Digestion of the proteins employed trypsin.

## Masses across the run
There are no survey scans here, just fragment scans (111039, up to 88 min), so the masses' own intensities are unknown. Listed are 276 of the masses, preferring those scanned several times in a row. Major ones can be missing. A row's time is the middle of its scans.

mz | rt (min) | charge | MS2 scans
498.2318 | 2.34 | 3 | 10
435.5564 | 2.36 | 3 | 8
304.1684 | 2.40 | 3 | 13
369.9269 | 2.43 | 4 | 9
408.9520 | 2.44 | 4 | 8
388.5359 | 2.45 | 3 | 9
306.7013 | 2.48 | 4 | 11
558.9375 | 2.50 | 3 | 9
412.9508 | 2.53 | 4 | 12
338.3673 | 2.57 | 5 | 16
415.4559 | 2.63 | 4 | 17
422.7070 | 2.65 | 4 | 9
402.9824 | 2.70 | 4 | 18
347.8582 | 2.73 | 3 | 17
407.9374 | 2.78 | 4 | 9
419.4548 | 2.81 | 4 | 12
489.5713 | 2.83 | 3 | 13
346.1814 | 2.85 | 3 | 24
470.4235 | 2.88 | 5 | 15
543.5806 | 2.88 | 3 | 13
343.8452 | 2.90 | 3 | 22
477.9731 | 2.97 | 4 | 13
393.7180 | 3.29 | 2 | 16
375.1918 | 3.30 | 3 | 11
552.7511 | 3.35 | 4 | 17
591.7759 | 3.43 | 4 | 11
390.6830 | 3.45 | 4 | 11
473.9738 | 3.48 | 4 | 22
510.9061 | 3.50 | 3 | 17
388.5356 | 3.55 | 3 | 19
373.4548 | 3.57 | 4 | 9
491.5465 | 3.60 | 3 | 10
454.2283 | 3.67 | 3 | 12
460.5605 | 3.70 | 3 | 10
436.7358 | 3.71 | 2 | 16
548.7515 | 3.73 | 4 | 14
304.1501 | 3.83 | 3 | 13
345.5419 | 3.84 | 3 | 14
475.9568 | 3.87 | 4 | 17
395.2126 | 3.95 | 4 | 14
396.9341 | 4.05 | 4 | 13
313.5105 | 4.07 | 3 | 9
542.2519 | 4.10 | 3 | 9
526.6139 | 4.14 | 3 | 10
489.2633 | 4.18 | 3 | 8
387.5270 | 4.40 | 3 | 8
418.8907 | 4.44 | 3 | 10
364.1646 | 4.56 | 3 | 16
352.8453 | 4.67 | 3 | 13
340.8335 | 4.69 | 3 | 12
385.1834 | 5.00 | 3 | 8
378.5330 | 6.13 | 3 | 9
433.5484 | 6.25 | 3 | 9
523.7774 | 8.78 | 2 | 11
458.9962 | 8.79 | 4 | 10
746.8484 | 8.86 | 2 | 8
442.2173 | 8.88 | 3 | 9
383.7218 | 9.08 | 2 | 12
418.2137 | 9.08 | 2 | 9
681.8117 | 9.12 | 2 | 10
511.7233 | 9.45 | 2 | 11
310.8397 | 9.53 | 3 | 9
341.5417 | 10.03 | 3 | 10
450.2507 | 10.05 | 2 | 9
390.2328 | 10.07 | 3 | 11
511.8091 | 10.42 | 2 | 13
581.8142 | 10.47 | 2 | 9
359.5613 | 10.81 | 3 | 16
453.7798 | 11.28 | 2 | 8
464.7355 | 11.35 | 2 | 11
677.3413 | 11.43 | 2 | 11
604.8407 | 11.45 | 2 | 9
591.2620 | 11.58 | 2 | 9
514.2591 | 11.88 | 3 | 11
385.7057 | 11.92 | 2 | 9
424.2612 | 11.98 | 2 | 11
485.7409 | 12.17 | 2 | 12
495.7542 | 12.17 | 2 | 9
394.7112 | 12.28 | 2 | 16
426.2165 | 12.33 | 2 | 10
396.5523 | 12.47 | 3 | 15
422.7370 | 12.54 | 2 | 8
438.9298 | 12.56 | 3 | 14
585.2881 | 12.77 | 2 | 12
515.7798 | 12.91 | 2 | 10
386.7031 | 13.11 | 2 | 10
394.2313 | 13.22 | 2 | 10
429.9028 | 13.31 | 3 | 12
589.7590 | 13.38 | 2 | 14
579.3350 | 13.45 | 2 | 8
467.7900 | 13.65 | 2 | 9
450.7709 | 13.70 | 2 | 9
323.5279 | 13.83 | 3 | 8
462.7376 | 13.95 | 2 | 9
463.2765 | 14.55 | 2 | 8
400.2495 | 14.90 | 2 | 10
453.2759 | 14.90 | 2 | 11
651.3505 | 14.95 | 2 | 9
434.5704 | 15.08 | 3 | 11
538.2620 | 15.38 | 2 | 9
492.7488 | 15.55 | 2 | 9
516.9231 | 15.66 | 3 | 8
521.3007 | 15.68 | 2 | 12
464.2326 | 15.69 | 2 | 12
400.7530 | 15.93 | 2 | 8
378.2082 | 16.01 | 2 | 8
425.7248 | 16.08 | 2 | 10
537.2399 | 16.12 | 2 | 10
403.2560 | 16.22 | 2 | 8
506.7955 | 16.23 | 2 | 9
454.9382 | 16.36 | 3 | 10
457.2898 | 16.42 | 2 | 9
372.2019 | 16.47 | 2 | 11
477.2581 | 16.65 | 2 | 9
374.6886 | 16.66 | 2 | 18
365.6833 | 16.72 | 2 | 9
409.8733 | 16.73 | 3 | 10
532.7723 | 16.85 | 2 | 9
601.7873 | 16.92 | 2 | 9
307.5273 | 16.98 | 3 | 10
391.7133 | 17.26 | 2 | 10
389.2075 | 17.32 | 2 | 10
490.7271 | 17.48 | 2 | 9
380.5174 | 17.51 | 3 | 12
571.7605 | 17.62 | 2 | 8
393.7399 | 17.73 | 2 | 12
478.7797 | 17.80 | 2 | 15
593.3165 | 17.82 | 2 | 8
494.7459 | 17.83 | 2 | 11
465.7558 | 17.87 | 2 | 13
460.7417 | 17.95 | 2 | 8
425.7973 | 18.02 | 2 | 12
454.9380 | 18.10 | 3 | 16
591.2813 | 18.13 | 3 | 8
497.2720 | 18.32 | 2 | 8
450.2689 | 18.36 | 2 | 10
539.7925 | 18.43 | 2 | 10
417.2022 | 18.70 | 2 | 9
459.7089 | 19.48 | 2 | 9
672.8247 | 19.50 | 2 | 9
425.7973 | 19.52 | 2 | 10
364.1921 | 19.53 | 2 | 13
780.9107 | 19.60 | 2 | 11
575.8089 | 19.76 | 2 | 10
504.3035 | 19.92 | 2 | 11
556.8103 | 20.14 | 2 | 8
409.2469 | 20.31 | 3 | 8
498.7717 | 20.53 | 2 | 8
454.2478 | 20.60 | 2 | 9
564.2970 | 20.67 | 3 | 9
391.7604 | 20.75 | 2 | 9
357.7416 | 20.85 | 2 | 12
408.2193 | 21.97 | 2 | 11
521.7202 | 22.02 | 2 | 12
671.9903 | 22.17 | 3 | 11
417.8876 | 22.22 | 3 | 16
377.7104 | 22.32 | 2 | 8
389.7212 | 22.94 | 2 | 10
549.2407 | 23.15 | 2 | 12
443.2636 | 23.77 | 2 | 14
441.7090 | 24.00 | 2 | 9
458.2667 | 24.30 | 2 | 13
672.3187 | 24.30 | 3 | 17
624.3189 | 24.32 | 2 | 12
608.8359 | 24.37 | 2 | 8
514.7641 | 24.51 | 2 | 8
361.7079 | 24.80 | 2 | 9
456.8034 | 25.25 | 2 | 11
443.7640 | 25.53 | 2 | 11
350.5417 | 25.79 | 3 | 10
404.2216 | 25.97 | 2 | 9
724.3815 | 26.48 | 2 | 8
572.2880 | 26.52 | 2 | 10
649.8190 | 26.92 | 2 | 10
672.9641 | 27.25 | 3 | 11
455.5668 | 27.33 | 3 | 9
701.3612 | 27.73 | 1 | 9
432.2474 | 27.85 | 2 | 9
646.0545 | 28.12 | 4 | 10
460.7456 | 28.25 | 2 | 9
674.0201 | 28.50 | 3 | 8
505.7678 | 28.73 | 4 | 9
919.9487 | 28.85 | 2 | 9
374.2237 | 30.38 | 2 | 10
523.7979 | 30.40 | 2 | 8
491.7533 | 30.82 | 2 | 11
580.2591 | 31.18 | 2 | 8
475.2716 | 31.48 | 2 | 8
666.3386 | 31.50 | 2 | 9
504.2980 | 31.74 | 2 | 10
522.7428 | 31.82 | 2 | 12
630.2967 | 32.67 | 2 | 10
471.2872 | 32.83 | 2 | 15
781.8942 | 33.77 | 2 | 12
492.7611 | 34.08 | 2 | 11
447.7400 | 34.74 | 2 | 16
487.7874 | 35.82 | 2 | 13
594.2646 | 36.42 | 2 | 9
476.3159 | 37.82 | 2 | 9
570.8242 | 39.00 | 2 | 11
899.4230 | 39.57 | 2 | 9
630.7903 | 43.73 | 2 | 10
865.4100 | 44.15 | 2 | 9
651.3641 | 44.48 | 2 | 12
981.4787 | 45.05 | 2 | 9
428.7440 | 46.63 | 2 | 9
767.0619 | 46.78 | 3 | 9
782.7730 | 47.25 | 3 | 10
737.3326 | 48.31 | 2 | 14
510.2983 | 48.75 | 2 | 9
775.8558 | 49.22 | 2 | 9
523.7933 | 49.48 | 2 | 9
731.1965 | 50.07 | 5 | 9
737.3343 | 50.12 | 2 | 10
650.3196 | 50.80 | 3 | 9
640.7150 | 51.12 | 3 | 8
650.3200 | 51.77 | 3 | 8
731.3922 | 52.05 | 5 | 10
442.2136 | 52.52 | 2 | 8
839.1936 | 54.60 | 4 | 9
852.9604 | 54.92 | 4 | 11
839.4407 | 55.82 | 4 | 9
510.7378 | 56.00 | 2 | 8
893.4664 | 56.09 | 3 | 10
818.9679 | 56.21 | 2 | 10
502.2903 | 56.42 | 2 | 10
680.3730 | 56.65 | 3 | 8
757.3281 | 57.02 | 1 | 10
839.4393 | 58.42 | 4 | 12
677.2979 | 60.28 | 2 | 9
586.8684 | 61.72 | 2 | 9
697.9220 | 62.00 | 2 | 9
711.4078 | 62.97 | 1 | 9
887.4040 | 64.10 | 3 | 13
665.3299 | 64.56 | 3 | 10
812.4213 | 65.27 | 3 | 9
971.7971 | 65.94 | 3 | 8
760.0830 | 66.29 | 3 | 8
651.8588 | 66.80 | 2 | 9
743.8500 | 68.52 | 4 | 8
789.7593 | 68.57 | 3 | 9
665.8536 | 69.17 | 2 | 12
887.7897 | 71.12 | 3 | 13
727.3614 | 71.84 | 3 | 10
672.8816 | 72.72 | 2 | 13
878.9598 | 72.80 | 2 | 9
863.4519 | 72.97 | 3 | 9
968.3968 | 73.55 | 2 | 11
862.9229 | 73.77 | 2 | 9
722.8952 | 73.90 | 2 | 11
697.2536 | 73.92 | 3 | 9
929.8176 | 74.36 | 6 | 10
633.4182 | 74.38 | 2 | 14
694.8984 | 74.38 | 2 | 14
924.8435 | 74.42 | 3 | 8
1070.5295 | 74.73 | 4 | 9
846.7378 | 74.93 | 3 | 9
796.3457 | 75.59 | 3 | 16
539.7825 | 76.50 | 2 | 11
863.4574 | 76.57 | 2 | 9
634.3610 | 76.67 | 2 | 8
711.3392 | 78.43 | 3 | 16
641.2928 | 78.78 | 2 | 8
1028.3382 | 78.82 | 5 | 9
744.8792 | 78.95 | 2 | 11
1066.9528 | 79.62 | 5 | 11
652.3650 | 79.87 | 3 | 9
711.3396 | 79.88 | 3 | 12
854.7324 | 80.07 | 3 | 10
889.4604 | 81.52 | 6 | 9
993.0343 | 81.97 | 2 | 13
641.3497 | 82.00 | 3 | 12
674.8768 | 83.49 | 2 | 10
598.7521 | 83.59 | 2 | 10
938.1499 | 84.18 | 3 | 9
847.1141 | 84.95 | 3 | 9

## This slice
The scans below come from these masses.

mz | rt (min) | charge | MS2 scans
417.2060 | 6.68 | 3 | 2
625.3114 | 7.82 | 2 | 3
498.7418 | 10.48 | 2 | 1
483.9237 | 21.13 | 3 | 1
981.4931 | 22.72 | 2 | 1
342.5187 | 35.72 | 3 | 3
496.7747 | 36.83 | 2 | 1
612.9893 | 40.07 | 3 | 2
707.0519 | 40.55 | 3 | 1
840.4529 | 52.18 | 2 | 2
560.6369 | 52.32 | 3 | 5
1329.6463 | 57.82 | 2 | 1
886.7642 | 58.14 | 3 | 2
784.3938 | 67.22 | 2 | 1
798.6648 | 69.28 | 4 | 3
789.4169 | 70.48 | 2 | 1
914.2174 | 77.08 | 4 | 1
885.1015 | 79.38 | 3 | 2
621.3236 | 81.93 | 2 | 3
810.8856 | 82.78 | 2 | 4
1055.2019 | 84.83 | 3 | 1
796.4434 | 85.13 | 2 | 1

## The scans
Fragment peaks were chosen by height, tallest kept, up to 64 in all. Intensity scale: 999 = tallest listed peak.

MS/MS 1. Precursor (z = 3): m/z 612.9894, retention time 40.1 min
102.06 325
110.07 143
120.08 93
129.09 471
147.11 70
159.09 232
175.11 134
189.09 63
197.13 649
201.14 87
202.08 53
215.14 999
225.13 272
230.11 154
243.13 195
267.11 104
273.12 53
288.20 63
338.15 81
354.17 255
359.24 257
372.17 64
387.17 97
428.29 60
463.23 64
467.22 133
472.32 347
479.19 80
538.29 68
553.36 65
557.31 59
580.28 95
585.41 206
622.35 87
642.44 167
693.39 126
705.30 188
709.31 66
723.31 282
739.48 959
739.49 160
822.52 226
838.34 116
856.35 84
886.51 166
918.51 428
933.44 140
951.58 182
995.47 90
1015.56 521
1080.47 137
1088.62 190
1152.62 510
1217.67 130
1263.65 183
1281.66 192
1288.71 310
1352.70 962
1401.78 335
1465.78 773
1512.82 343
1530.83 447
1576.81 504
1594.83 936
Peak annotations:
y2 +IR	288.20
y3 +A	359.24
y4 +I	472.32
y5 +L	585.41
y6 +G	642.44
y7 +P	739.49
y8 +M(ox)	886.51
y9 +E	1015.56
y10 +H	1152.62
y11 +E	1281.66
y12 +A	1352.70
y13 +L	1465.78
y14 +E	1594.83
b2 +EI	243.13
b3 +E	372.17
y8-CH4SO	822.52
y10-CH4SO	1088.62
y11-CH4SO	1217.67
y11-H2O	1263.65
y12-CH4SO	1288.71
y13-CH4SO	1401.78
y14-CH4SO	1530.83
y14-H2O	1576.81
b3-H2O	354.17
b5-H2O	538.29
b8-H2O	933.44
b8-H2O^2+	467.22
b9-H2O	1080.47
a1	102.06
a2	215.14
internal EH	267.11
internal AEH	338.15
immonium H	110.07
Candidate sequences:
1) EIELAEHEM(ox)PGLIAIR 0.99
Another precursor seems to contribute: QFQFDGPPPQAGAIYAK/3 at m/z 612.31, with y1 147.11, y6 622.35, y7 693.39, b6 723.31, y9 918.51

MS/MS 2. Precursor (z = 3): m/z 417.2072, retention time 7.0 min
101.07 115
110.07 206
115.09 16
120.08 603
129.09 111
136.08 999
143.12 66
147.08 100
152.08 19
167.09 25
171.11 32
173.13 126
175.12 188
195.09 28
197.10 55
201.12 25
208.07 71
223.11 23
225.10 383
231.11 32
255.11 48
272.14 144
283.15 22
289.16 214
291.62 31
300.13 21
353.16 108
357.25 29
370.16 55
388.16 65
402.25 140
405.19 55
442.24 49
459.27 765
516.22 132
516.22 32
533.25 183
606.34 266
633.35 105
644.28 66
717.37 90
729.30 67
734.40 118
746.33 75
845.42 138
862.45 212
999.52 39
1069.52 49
Peak annotations:
y1 +R	175.12
y2 +N	289.16
y3 +L	402.25
y4 +G	459.27
y5 +F	606.34
y6 +Q	734.40
y7 +Q	862.45
b3 +YSH	388.16
b4 +Q	516.22
b5 +Q	644.28
y2-NH3	272.14
y4-NH3	442.24
y6-NH3	717.37
y7-NH3	845.42
y9-NH3	1069.52
a2	223.11
internal GL-CO	143.12
internal GL	171.11
internal SH-CO	197.10
internal SH	225.10
internal SHQ	353.16
immonium Q	101.07
immonium H	110.07
immonium F	120.08
immonium Y	136.08
Candidate sequences:
1) YSHQQFGLNR 0.99

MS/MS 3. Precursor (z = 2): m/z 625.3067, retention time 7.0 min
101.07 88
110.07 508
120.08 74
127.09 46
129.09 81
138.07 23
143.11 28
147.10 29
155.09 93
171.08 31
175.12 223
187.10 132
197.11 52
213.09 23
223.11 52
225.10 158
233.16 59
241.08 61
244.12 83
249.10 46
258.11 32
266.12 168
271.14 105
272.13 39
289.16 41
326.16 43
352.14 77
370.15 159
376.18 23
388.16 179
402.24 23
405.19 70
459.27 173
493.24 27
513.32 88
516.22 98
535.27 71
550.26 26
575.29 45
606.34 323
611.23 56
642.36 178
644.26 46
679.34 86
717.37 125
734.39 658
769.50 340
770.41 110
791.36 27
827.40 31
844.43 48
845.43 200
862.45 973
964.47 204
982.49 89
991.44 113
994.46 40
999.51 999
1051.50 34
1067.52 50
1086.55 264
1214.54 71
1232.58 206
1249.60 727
Same neutral mass as scan 2, in a different charge state and at about the same time. Shared peaks include scan 2's b4, y1, y2, y3, y4, y5, y6 and y7.
Peak annotations:
y1 +R	175.12
y2 +N	289.16
y3 +L	402.24
y4 +G	459.27
y5 +F	606.34
y6 +Q	734.39
y7 +Q	862.45
y8 +H	999.51
y9 +S	1086.55
b3 +YSH	388.16
b4 +Q	516.22
b6 +QF	791.36
y2-NH3	272.13
y6-NH3	717.37
y7-NH3	845.43
y8-NH3	982.49
y9-NH3^2+	535.27
b3-H2O	370.15
a2	223.11
precursor	1249.60
internal SH	225.10
immonium Q	101.07
immonium H	110.07
immonium F	120.08
Candidate sequences:
1) YSHQQFGLNR 0.99

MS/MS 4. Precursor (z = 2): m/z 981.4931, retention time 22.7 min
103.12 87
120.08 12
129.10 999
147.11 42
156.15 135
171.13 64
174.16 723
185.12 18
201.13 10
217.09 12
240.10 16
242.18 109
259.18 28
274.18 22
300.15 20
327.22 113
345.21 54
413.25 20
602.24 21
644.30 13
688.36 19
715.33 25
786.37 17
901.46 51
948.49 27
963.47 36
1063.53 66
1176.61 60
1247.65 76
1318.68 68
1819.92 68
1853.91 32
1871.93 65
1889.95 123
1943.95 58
Peak annotations:
y8	948.49
y9 +D	1063.53
y10 +I	1176.61
y11 +A	1247.65
y12 +A	1318.68
b3 +AID	300.15
b6 +DTQ	644.30
b7 +A	715.33
b8 +A	786.37
y1-H2O	129.10
Candidate sequences:
1) AIDDTQAAIDESTNELKK 0.90

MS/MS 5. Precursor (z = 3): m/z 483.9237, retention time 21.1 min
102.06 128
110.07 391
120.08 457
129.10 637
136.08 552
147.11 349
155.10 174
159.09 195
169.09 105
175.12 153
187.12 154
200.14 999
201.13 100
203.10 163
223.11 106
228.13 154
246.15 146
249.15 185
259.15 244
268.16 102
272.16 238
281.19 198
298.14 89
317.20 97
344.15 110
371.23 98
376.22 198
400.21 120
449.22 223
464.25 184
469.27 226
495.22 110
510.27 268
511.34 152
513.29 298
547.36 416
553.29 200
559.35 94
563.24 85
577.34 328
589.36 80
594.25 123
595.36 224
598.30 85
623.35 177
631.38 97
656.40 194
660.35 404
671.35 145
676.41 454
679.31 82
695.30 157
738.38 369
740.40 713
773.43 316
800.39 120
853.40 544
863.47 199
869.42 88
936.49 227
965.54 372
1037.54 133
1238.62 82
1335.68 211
Peak annotations:
y1 +K	147.11
y4 +AGT	376.22
y5 +H	513.29
y6 +F	660.35
y7 +I	773.43
y9 +TY	1037.54
y11 +SN	1238.62
y12 +P	1335.68
b8	936.49
y9-H2O^2+	510.27
immonium H	110.07
immonium F	120.08
immonium Y	136.08
Candidate sequences:
1) LPSNTYIFHAGTK at M+1 0.99

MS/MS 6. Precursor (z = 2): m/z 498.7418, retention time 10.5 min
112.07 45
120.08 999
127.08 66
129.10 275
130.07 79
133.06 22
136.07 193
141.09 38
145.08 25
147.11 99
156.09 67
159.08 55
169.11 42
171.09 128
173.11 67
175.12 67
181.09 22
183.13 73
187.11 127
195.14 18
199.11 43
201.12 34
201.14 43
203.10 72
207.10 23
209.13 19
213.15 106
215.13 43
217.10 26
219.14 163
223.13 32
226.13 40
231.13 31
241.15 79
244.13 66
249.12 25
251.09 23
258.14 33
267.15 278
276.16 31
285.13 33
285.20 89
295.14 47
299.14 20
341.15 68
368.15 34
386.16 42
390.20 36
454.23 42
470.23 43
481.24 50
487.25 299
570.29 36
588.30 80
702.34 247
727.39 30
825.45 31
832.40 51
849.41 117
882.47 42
Peak annotations:
y2 +EK	276.16
y3 +N	390.20
y4 +P	487.25
y5 +T	588.30
y6 +N	702.34
y7 +F	849.41
b2 +FF	295.14
y2-H2O	258.14
y4-NH3	470.23
y5-H2O	570.29
y7-NH3	832.40
a2	267.15
internal TP	199.11
internal PNE	341.15
immonium F	120.08
Candidate sequences:
1) FFNTPNEK 0.99

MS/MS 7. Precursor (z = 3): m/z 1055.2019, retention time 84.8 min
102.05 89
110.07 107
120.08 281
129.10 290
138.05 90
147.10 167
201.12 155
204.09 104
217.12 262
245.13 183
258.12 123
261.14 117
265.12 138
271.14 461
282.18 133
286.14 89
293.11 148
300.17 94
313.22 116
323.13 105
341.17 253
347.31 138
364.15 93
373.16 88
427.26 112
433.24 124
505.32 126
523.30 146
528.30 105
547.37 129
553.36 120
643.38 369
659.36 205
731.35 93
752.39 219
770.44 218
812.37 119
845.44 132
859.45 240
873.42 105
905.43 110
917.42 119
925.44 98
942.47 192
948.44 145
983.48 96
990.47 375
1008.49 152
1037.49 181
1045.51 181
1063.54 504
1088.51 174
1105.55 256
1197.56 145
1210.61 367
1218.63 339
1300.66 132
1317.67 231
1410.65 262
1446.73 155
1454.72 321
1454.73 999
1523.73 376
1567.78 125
Peak annotations:
y4	433.24
y4^2+	217.12
y6 +PI	643.38
y8 +SE	859.45
y10 +GF	1063.54
y11 +F	1210.61
y13 +PF	1454.73
b10	1197.56
b12 +VN	1410.65
b13 +L	1523.73
y1-H2O	129.10
y10-H2O	1045.51
b15-H2O^2+	845.44
internal ALP	282.18
internal FSE	364.15
immonium F	120.08
Candidate sequences:
1) TDIEQYKN(deam)GFVNLALPFFGFSEPIASQK at M+2 0.65
2) TDIEQYKNGFVN(deam)LALPFFGFSEPIASQK at M+2 0.20

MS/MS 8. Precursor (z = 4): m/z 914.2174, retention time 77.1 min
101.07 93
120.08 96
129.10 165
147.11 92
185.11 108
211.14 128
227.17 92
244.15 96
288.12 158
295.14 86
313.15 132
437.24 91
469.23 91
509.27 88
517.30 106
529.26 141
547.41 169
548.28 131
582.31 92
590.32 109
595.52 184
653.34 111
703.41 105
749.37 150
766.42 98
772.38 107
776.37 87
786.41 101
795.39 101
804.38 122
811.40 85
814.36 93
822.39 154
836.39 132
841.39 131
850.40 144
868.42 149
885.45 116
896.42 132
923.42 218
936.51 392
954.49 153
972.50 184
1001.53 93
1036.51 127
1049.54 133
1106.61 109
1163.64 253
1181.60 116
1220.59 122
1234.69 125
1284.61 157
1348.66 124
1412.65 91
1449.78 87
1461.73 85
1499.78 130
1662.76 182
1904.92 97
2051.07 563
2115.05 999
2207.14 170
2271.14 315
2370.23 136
Peak annotations:
y4	548.28
y7 +SSN	836.39
y8 +S	923.42
y9 +L	1036.51
y12 +QTM(ox)	1412.65
y15^2+ +EHL	896.42
y16 +I	1904.92
y18 +PI	2115.05
y20 +GV	2271.14
b2 +LI	227.17
b8	772.38
b10 +LS	972.50
b23	2370.23
y11-CH4SO	1220.59
y13-CH4SO	1461.73
y18-CH4SO	2051.07
y20-CH4SO	2207.14
b10-H2O	954.49
internal PSQ-H2O	295.14
internal PSQ	313.15
internal PIIEHL	703.41
immonium F	120.08
Candidate sequences:
1) LISNASGELSPSQVGVPIIEHLQTM(ox)LSSSNPFER 0.90
Another precursor seems to contribute: TADLQPGQWIAISGAAGGLGSLAVQYAK/3 at m/z 915.15, with b3 288.12, y4 509.27, b5 529.26, b8 811.40, y9 936.51, y12 1163.64, b11 1181.60, y13 1234.69

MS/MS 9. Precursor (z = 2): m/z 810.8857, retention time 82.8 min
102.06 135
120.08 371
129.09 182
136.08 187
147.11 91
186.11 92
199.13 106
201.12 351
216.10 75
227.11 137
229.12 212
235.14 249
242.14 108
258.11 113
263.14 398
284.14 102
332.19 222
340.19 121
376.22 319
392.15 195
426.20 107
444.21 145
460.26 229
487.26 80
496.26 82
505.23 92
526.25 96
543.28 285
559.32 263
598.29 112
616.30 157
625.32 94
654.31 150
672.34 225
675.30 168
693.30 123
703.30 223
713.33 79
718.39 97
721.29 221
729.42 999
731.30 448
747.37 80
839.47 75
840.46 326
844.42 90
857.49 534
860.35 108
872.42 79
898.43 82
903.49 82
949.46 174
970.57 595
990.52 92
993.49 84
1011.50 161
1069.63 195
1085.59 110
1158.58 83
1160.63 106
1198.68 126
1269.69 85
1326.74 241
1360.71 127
Peak annotations:
y8	949.46
b2 +DL	229.12
b4 +TN	444.21
b5 +V	543.28
b8 +EPE	898.43
b9 +L	1011.50
b10 +F	1158.58
b4-H2O	426.20
b5-NH3	526.25
b6-H2O	654.31
b9-H2O	993.49
immonium E	102.06
immonium F	120.08
Candidate sequences:
1) DLTNVEPELFEDLS 0.99
Another precursor seems to contribute: YVLITGAGAGSIGAEVLQGLVQGGAK/3 at m/z 810.45, with b2 263.14, y4 332.19, b3 376.22, y5 460.26, y6 559.32, y9 857.49, b10 903.49, y12 1198.68, b15 1360.71

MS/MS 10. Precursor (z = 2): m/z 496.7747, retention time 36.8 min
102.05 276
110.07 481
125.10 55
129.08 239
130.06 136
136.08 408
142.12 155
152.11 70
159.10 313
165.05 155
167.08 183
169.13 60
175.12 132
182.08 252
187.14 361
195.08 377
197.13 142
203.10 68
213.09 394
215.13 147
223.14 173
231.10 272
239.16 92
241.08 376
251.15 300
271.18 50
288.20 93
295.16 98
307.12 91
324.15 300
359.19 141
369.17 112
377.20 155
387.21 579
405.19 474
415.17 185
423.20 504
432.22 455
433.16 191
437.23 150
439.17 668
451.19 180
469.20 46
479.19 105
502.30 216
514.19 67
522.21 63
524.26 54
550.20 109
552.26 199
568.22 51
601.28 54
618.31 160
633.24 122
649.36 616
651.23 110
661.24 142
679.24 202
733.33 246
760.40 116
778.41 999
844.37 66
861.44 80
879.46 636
Peak annotations:
y1 +R	175.12
y2 +I	288.20
y4 +DV	502.30
y5 +F	649.36
y6 +E	778.41
y7 +T	879.46
y2-NH3	271.18
y6-H2O	760.40
b2-H2O	197.13
immonium E	102.05
Candidate sequences:
1) LTEFDVIR 0.99

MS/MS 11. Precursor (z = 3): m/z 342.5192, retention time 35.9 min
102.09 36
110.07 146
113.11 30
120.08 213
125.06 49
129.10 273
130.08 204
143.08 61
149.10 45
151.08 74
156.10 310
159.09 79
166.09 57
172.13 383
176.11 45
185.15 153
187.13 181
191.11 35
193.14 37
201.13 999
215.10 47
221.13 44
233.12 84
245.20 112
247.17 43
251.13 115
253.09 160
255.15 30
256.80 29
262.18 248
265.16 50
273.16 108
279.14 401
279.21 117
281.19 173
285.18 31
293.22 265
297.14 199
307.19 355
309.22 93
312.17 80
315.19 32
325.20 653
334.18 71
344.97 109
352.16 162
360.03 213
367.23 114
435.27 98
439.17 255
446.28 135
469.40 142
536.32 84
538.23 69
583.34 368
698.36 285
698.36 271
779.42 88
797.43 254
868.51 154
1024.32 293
Peak annotations:
y3 +WIK	446.28
y4 +H	583.34
y5 +D	698.36
y6 +V	797.43
y6-H2O	779.42
a2	201.13
internal VDH	352.16
internal DHW	439.17
immonium H	110.07
immonium W	159.09
Candidate sequences:
1) DLVDHWIK 0.35
2) KNNMTFIR at M+2 0.30
More than one peptide fits the precursor and some of the fragments.

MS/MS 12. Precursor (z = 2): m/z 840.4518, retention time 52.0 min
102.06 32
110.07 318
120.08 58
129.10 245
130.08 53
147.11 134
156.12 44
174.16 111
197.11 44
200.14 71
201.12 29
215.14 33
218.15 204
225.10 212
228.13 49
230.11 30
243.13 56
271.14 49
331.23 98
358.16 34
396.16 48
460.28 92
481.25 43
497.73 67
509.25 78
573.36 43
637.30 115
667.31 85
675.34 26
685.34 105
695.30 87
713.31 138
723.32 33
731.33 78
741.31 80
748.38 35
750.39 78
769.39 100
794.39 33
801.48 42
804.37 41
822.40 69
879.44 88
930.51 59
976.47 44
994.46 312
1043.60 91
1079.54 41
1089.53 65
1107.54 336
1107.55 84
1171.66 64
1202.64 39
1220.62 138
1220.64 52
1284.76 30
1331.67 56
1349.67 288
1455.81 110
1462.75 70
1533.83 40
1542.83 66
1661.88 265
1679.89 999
Peak annotations:
y1 +K	147.11
y2 +A	218.15
y3 +I	331.23
y4 +E	460.28
y5 +I	573.36
y7 +DI	801.48
y8 +E	930.51
y9 +L	1043.60
y10 +Q	1171.66
y11 +L	1284.76
y13 +GN	1455.81
y14 +S	1542.83
b2 +HS	225.10
b4 +GN	396.16
b5 +L	509.25
b6 +Q	637.30
b7 +L	750.39
b8 +E	879.44
b9 +D	994.46
b9^2+	497.73
b10 +I	1107.54
b11 +I	1220.62
b12 +E	1349.67
b12^2+	675.34
b13 +I	1462.75
y1-H2O	129.10
y2-H2O	200.14
b9-H2O	976.47
b10-H2O	1089.53
b11-H2O	1202.64
b12-H2O	1331.67
a5	481.25
a10	1079.54
precursor	1679.89
internal LE-CO	215.14
internal NL	228.13
internal LE	243.13
internal LED	358.16
immonium E	102.06
immonium H	110.07
Candidate sequences:
1) HSGNLQLEDIIEIAK 0.99

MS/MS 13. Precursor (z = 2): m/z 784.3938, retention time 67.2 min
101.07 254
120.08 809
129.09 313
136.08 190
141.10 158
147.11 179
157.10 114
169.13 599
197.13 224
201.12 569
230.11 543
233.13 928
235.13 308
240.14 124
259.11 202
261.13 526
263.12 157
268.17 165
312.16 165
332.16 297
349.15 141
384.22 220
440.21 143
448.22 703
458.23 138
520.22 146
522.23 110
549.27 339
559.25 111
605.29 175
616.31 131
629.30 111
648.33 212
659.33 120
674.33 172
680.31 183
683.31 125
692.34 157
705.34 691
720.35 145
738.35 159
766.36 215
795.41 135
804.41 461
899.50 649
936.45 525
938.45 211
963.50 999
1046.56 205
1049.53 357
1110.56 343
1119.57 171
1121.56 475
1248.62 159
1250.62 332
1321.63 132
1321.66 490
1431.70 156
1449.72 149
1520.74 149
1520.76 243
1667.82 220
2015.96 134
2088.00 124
Peak annotations:
y4	448.22
y5 +T	549.27
y6 +V	648.33
y7 +F	795.41
y9 +PA	963.50
y10 +F	1110.56
b4	458.23
b5 +F	605.29
y9-CH4SO	899.50
y10-CH4SO	1046.56
y12-H2O	1321.66
b3-H2O	312.16
b4-H2O	440.21
immonium F	120.08
Candidate sequences:
1) DLTQFPAFVTPM(ox)GK 0.40
2) DITQFPAFVTPM(ox)GK 0.40
3) DLTQFPAFVTP(ox)MGK 0.05

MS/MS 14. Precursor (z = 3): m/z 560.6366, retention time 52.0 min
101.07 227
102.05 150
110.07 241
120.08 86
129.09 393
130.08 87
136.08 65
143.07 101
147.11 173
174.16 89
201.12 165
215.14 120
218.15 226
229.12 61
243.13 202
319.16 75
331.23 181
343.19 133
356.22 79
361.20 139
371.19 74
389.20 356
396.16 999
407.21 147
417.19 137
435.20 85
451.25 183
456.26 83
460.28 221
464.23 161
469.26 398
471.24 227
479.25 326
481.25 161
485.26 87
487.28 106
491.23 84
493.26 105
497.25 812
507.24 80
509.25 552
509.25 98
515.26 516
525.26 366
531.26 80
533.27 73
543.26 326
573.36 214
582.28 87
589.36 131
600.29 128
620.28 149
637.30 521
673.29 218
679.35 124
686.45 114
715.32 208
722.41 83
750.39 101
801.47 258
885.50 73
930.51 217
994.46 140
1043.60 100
The same neutral mass as scan 12, in a different charge state and at about the same time. Recurring here: scan 12's y1, y2, y3, y4, y5, y7, y8 and y9.
Peak annotations:
y1 +K	147.11
y2 +A	218.15
y3 +I	331.23
y4 +E	460.28
y5 +I	573.36
y6 +I	686.45
y7 +D	801.47
y8 +E	930.51
y9 +L	1043.60
b4	396.16
b5 +L	509.25
b6 +Q	637.30
b6^2+	319.16
b7 +L	750.39
b9 +ED	994.46
y2-NH3	201.12
b5-H2O	491.23
b6-NH3	620.28
a5	481.25
internal IIE	356.22
internal LEDI	471.24
immonium Q	101.07
immonium H	110.07
Candidate sequences:
1) HSGNLQLEDIIEIAK 0.99

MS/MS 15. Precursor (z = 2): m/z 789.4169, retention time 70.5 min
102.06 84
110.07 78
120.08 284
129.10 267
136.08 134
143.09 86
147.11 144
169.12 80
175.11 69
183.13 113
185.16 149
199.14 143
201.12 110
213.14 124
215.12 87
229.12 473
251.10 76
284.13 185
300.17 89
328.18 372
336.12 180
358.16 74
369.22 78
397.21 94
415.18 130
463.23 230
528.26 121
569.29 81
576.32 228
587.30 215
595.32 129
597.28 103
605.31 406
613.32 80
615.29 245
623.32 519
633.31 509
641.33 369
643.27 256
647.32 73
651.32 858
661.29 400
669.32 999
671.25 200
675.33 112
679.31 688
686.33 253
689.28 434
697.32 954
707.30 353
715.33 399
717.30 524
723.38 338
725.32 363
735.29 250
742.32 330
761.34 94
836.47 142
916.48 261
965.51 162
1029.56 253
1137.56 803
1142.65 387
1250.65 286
Peak annotations:
y1 +K	147.11
y4 +NAM	463.23
y5 +I	576.32
y6 +F	723.38
y7 +I	836.47
y8 +E	965.51
y10 +GD	1137.56
y10^2+	569.29
y11 +L	1250.65
b2 +LD	229.12
b3 +V	328.18
b6 +LGD	613.32
y1-H2O	129.10
b6-H2O	595.32
a2	201.12
internal DEI	358.16
internal LGDE	415.18
immonium E	102.06
immonium F	120.08
Candidate sequences:
1) LDVLGDEIFINAMK 0.99

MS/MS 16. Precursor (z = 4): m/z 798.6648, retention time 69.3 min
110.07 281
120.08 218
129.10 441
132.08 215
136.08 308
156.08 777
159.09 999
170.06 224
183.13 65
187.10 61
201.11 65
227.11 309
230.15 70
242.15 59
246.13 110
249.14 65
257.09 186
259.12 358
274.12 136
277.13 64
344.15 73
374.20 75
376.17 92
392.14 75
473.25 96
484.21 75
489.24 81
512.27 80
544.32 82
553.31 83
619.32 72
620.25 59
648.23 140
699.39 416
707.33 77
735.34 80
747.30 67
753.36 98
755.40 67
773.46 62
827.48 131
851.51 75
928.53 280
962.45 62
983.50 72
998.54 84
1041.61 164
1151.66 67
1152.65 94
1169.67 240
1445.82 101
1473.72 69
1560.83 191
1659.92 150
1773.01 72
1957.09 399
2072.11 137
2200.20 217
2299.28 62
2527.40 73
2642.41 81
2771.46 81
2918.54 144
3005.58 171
Peak annotations:
y1 +H	156.08
y2 +A	227.11
y4 +YV	489.24
y6 +PI	699.39
y7 +K	827.48
y8 +T	928.53
y9 +I	1041.61
y10 +Q	1169.67
y12 +YI	1445.82
y14 +VD	1659.92
y15 +L	1773.01
y17 +PS	1957.09
y18 +D	2072.11
y19 +K	2200.20
y20 +V	2299.28
y22 +VE	2527.40
y23 +D	2642.41
y24 +E	2771.46
y25 +F	2918.54
y26 +S	3005.58
b2 +WS	274.12
y10-H2O	1151.66
y10-NH3	1152.65
a2	246.13
internal IQ	242.15
internal FED	392.14
internal PSLVD	512.27
internal PIYVA	544.32
immonium H	110.07
immonium F	120.08
immonium Y	136.08
immonium W	159.09
Candidate sequences:
1) WSFEDVEVKDPSLVDYIQITKPIYVAH 0.99

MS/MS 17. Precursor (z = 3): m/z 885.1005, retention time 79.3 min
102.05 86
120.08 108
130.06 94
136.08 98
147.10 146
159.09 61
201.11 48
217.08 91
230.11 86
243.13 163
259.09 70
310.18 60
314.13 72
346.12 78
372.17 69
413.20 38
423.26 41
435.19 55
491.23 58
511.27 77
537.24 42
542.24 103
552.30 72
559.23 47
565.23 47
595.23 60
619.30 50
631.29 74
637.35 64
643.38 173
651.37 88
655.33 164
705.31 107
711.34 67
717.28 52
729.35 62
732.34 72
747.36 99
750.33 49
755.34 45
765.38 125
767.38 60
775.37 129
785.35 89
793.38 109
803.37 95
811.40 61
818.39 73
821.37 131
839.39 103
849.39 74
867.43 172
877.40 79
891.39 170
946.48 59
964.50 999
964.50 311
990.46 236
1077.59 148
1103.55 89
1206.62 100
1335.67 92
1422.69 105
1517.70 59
Peak annotations:
y2 +YK	310.18
y3 +L	423.26
y4 +E	552.30
y5 +V	651.37
y8 +PTD	964.50
y9 +L	1077.59
y10 +E	1206.62
y11 +E	1335.67
y12 +S	1422.69
b2 +LE	243.13
b3 +E	372.17
b6 +FGE	705.31
b7 +W	891.39
b8 +V	990.46
b9 +L	1103.55
y8-H2O	946.48
y13-NH3^2+	767.38
internal SE	217.08
internal EE	259.09
internal PTD	314.13
internal SEE	346.12
internal PTDV	413.20
internal PTDVE	542.24
internal PTDVEL	655.33
immonium E	102.05
immonium F	120.08
immonium Y	136.08
immonium W	159.09
Candidate sequences:
1) LEEFGEWVLQSEELPTDVELYK 0.99

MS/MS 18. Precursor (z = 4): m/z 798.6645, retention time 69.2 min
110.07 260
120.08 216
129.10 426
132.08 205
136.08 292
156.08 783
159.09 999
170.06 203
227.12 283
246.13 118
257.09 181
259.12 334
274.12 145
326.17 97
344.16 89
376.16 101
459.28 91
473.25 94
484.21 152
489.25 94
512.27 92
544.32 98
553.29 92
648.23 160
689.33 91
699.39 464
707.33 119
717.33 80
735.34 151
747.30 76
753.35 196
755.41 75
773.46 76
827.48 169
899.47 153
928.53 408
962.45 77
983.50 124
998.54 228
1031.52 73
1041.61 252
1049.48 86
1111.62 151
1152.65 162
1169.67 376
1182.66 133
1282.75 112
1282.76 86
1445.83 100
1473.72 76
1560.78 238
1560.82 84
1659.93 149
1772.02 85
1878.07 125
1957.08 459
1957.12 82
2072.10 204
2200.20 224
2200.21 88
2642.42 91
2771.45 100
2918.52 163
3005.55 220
Same precursor as scan 16 and at about the same time. Recurring here: that scan's y14, y17, y18, y19, y23, y24, y25 and y26.
Peak annotations:
y1 +H	156.08
y2 +A	227.12
y4 +YV	489.25
y6 +PI	699.39
y7 +K	827.48
y8 +T	928.53
y9 +I	1041.61
y10 +Q	1169.67
y11 +I	1282.75
y12 +Y	1445.83
y14 +VD	1659.93
y17 +PSL	1957.08
y18 +D	2072.10
y19 +K	2200.20
y23	2642.42
y24 +E	2771.45
y25 +F	2918.52
y26 +S	3005.55
b2 +WS	274.12
y10-NH3	1152.65
a2	246.13
internal PSLVD	512.27
internal PIYVA	544.32
immonium H	110.07
immonium F	120.08
immonium Y	136.08
immonium W	159.09
Candidate sequences:
1) WSFEDVEVKDPSLVDYIQITKPIYVAH 0.99

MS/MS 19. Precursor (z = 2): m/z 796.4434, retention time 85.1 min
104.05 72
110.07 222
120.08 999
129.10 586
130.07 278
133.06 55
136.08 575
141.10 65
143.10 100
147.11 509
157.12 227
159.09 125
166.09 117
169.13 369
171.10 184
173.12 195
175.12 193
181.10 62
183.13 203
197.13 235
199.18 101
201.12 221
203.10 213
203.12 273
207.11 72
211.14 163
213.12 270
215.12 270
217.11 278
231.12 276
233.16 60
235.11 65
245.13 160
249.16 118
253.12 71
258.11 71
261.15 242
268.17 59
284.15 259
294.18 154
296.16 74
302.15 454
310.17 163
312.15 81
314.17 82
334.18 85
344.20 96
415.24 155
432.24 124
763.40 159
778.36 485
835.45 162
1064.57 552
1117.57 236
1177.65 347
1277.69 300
Peak annotations:
y4	432.24
y7 +MTV	763.40
y10 +STI	1064.57
y11 +L	1177.65
b2 +VM	231.12
b3 +A	302.15
b4 +L	415.24
a2	203.12
immonium M	104.05
Candidate sequences:
1) VMALLSTIMTVADVK 0.90

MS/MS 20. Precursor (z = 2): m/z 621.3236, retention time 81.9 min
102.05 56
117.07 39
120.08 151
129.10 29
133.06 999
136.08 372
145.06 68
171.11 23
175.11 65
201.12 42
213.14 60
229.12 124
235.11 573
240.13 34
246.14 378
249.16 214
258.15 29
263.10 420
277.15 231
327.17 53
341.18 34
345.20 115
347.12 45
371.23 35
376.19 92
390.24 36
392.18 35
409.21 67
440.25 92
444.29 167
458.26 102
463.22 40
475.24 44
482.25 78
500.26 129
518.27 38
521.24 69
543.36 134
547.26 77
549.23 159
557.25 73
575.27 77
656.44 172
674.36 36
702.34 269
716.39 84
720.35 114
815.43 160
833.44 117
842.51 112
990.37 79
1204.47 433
Peak annotations:
y1 +N	133.06
y2 +L	246.14
y3 +Y	409.21
b2 +DF	263.10
b3 +L	376.19
b4 +S	463.22
b7 +GTV	720.35
b8 +L	833.44
y2-NH3	229.12
y3-NH3	392.18
b7-H2O	702.34
b8-H2O	815.43
a2	235.11
internal SG-CO	117.07
internal SG	145.06
internal LS	201.12
internal LSG-H2O	240.13
internal LY-CO	249.16
internal LSG	258.15
internal LY	277.15
internal GTVL	371.23
internal LYL	390.24
immonium F	120.08
immonium Y	136.08
Candidate sequences:
1) DFLSGTVLYLN 0.99

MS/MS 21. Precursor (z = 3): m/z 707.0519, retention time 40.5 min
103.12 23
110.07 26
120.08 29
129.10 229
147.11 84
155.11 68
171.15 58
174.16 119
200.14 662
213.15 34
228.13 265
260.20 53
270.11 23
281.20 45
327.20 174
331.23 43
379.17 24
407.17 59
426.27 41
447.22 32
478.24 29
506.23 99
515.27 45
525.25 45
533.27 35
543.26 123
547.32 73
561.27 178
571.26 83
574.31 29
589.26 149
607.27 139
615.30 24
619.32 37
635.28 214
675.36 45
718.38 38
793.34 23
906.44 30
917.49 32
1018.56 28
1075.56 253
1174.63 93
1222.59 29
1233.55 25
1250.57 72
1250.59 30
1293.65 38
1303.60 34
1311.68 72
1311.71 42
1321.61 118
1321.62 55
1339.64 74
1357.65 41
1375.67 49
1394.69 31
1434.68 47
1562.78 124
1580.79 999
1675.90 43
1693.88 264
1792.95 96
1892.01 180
Peak annotations:
y2 +IK	260.20
y3 +A	331.23
y5 +NE	574.31
y6 +T	675.36
y8 +EI	917.49
y10 +GT	1075.56
y11 +V	1174.63
y12 +H	1311.68
y15 +PGD	1580.79
y16 +L	1693.88
y17 +V	1792.95
y18 +V	1892.01
b2 +NI	228.13
b3 +V	327.20
b4 +V	426.27
y1-H2O	129.10
y15-H2O	1562.78
a2	200.14
internal PGD	270.11
internal PGDH	407.17
internal PGDHV	506.23
immonium H	110.07
Candidate sequences:
1) NIVVLPGDHVGTEITNEAIK 0.99

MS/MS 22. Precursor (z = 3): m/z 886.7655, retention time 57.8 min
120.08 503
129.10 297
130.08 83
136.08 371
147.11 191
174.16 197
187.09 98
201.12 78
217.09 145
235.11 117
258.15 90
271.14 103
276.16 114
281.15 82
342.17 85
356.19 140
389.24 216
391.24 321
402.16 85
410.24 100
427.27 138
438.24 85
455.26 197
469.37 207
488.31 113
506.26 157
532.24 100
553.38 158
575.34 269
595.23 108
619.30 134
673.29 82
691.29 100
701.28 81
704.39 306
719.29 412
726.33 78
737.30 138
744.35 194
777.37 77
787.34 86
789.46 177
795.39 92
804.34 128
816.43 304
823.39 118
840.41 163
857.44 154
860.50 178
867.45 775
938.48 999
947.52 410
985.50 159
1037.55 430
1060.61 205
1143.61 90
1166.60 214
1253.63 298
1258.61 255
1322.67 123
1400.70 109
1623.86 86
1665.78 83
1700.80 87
Peak annotations:
y1 +K	147.11
y2 +E	276.16
y3 +L	389.24
y4 +V	488.31
y5 +S	575.34
y6 +E	704.39
y7 +Y	867.45
y8 +A	938.48
y9 +V	1037.55
y10 +E	1166.60
y11 +S	1253.63
y12 +F	1400.70
b4	356.19
b5 +V	455.26
b8 +SSD	744.35
b9 +I	857.44
b10 +Q	985.50
y2-H2O	258.15
b5-NH3	438.24
b9-NH3	840.41
a5	427.27
internal FS	235.11
internal NGV	271.14
internal QGTD	402.16
immonium F	120.08
immonium Y	136.08
Candidate sequences:
1) ALNGVSSDIQGTDFSEVAYESVLEK 0.99

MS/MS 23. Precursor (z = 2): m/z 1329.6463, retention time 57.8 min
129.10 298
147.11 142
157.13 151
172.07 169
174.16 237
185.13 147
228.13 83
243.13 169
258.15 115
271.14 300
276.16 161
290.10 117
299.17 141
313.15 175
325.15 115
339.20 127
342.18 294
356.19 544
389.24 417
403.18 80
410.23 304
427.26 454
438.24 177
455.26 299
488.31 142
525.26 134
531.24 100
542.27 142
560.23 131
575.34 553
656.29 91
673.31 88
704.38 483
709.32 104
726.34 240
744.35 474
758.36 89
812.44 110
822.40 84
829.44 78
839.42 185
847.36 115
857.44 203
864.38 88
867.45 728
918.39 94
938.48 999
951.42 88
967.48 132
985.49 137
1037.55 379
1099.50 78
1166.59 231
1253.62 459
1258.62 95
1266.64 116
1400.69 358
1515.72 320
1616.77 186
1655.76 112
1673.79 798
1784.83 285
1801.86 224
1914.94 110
Same neutral mass as scan 22, in a different charge state and at about the same time. Recurring here: scan 22's y5, y6, y7, y8, y9, y10, y11 and y12.
Peak annotations:
y2 +EK	276.16
y3 +L	389.24
y4 +V	488.31
y5 +S	575.34
y6 +E	704.38
y7 +Y	867.45
y8 +A	938.48
y9 +V	1037.55
y10 +E	1166.59
y11 +S	1253.62
y12 +F	1400.69
y13 +D	1515.72
y13^2+	758.36
y14 +T	1616.77
y15 +G	1673.79
y16 +Q	1801.86
y17 +I	1914.94
b3 +ALN	299.17
b4 +G	356.19
b5 +V	455.26
b8 +SSD	744.35
b9 +I	857.44
b10 +Q	985.49
y1-H2O	129.10
y2-H2O	258.15
y15-H2O	1655.76
y16-NH3	1784.83
b5-NH3	438.24
b6-NH3	525.26
b8-H2O	726.34
b9-H2O	839.42
b10-H2O	967.48
a9	829.44
internal NG	172.07
internal LN	228.13
internal NGV	271.14
internal SSD	290.10
internal SSDI	403.18
Candidate sequences:
1) ALNGVSSDIQGTDFSEVAYESVLEK 0.99

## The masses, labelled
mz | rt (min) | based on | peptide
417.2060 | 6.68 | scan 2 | YSHQQFGLNR
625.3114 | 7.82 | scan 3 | YSHQQFGLNR
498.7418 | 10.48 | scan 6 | FFNTPNEK
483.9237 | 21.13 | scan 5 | LPSNTYIFHAGTK at M+1
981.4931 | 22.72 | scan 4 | AIDDTQAAIDESTNELKK
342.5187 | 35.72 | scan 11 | DLVDHWIK (only a guess)
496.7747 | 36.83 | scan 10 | LTEFDVIR
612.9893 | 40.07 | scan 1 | EIELAEHEM(ox)PGLIAIR
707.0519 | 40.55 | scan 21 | NIVVLPGDHVGTEITNEAIK
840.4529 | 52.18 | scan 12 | HSGNLQLEDIIEIAK
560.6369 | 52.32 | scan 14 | HSGNLQLEDIIEIAK
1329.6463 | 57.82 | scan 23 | ALNGVSSDIQGTDFSEVAYESVLEK
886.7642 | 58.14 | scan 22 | ALNGVSSDIQGTDFSEVAYESVLEK
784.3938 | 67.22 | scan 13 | DLTQFPAFVTPM(ox)GK (site uncertain)
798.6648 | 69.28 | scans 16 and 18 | WSFEDVEVKDPSLVDYIQITKPIYVAH
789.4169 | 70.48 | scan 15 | LDVLGDEIFINAMK
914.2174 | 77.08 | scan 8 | LISNASGELSPSQVGVPIIEHLQTM(ox)LSSSNPFER
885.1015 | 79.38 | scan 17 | LEEFGEWVLQSEELPTDVELYK
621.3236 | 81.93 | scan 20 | DFLSGTVLYLN
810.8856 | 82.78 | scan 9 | DLTNVEPELFEDLS
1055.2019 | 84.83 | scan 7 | TDIEQYKN(deam)GFVNLALPFFGFSEPIASQK at M+2 (uncertain)
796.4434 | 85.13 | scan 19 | VMALLSTIMTVADVK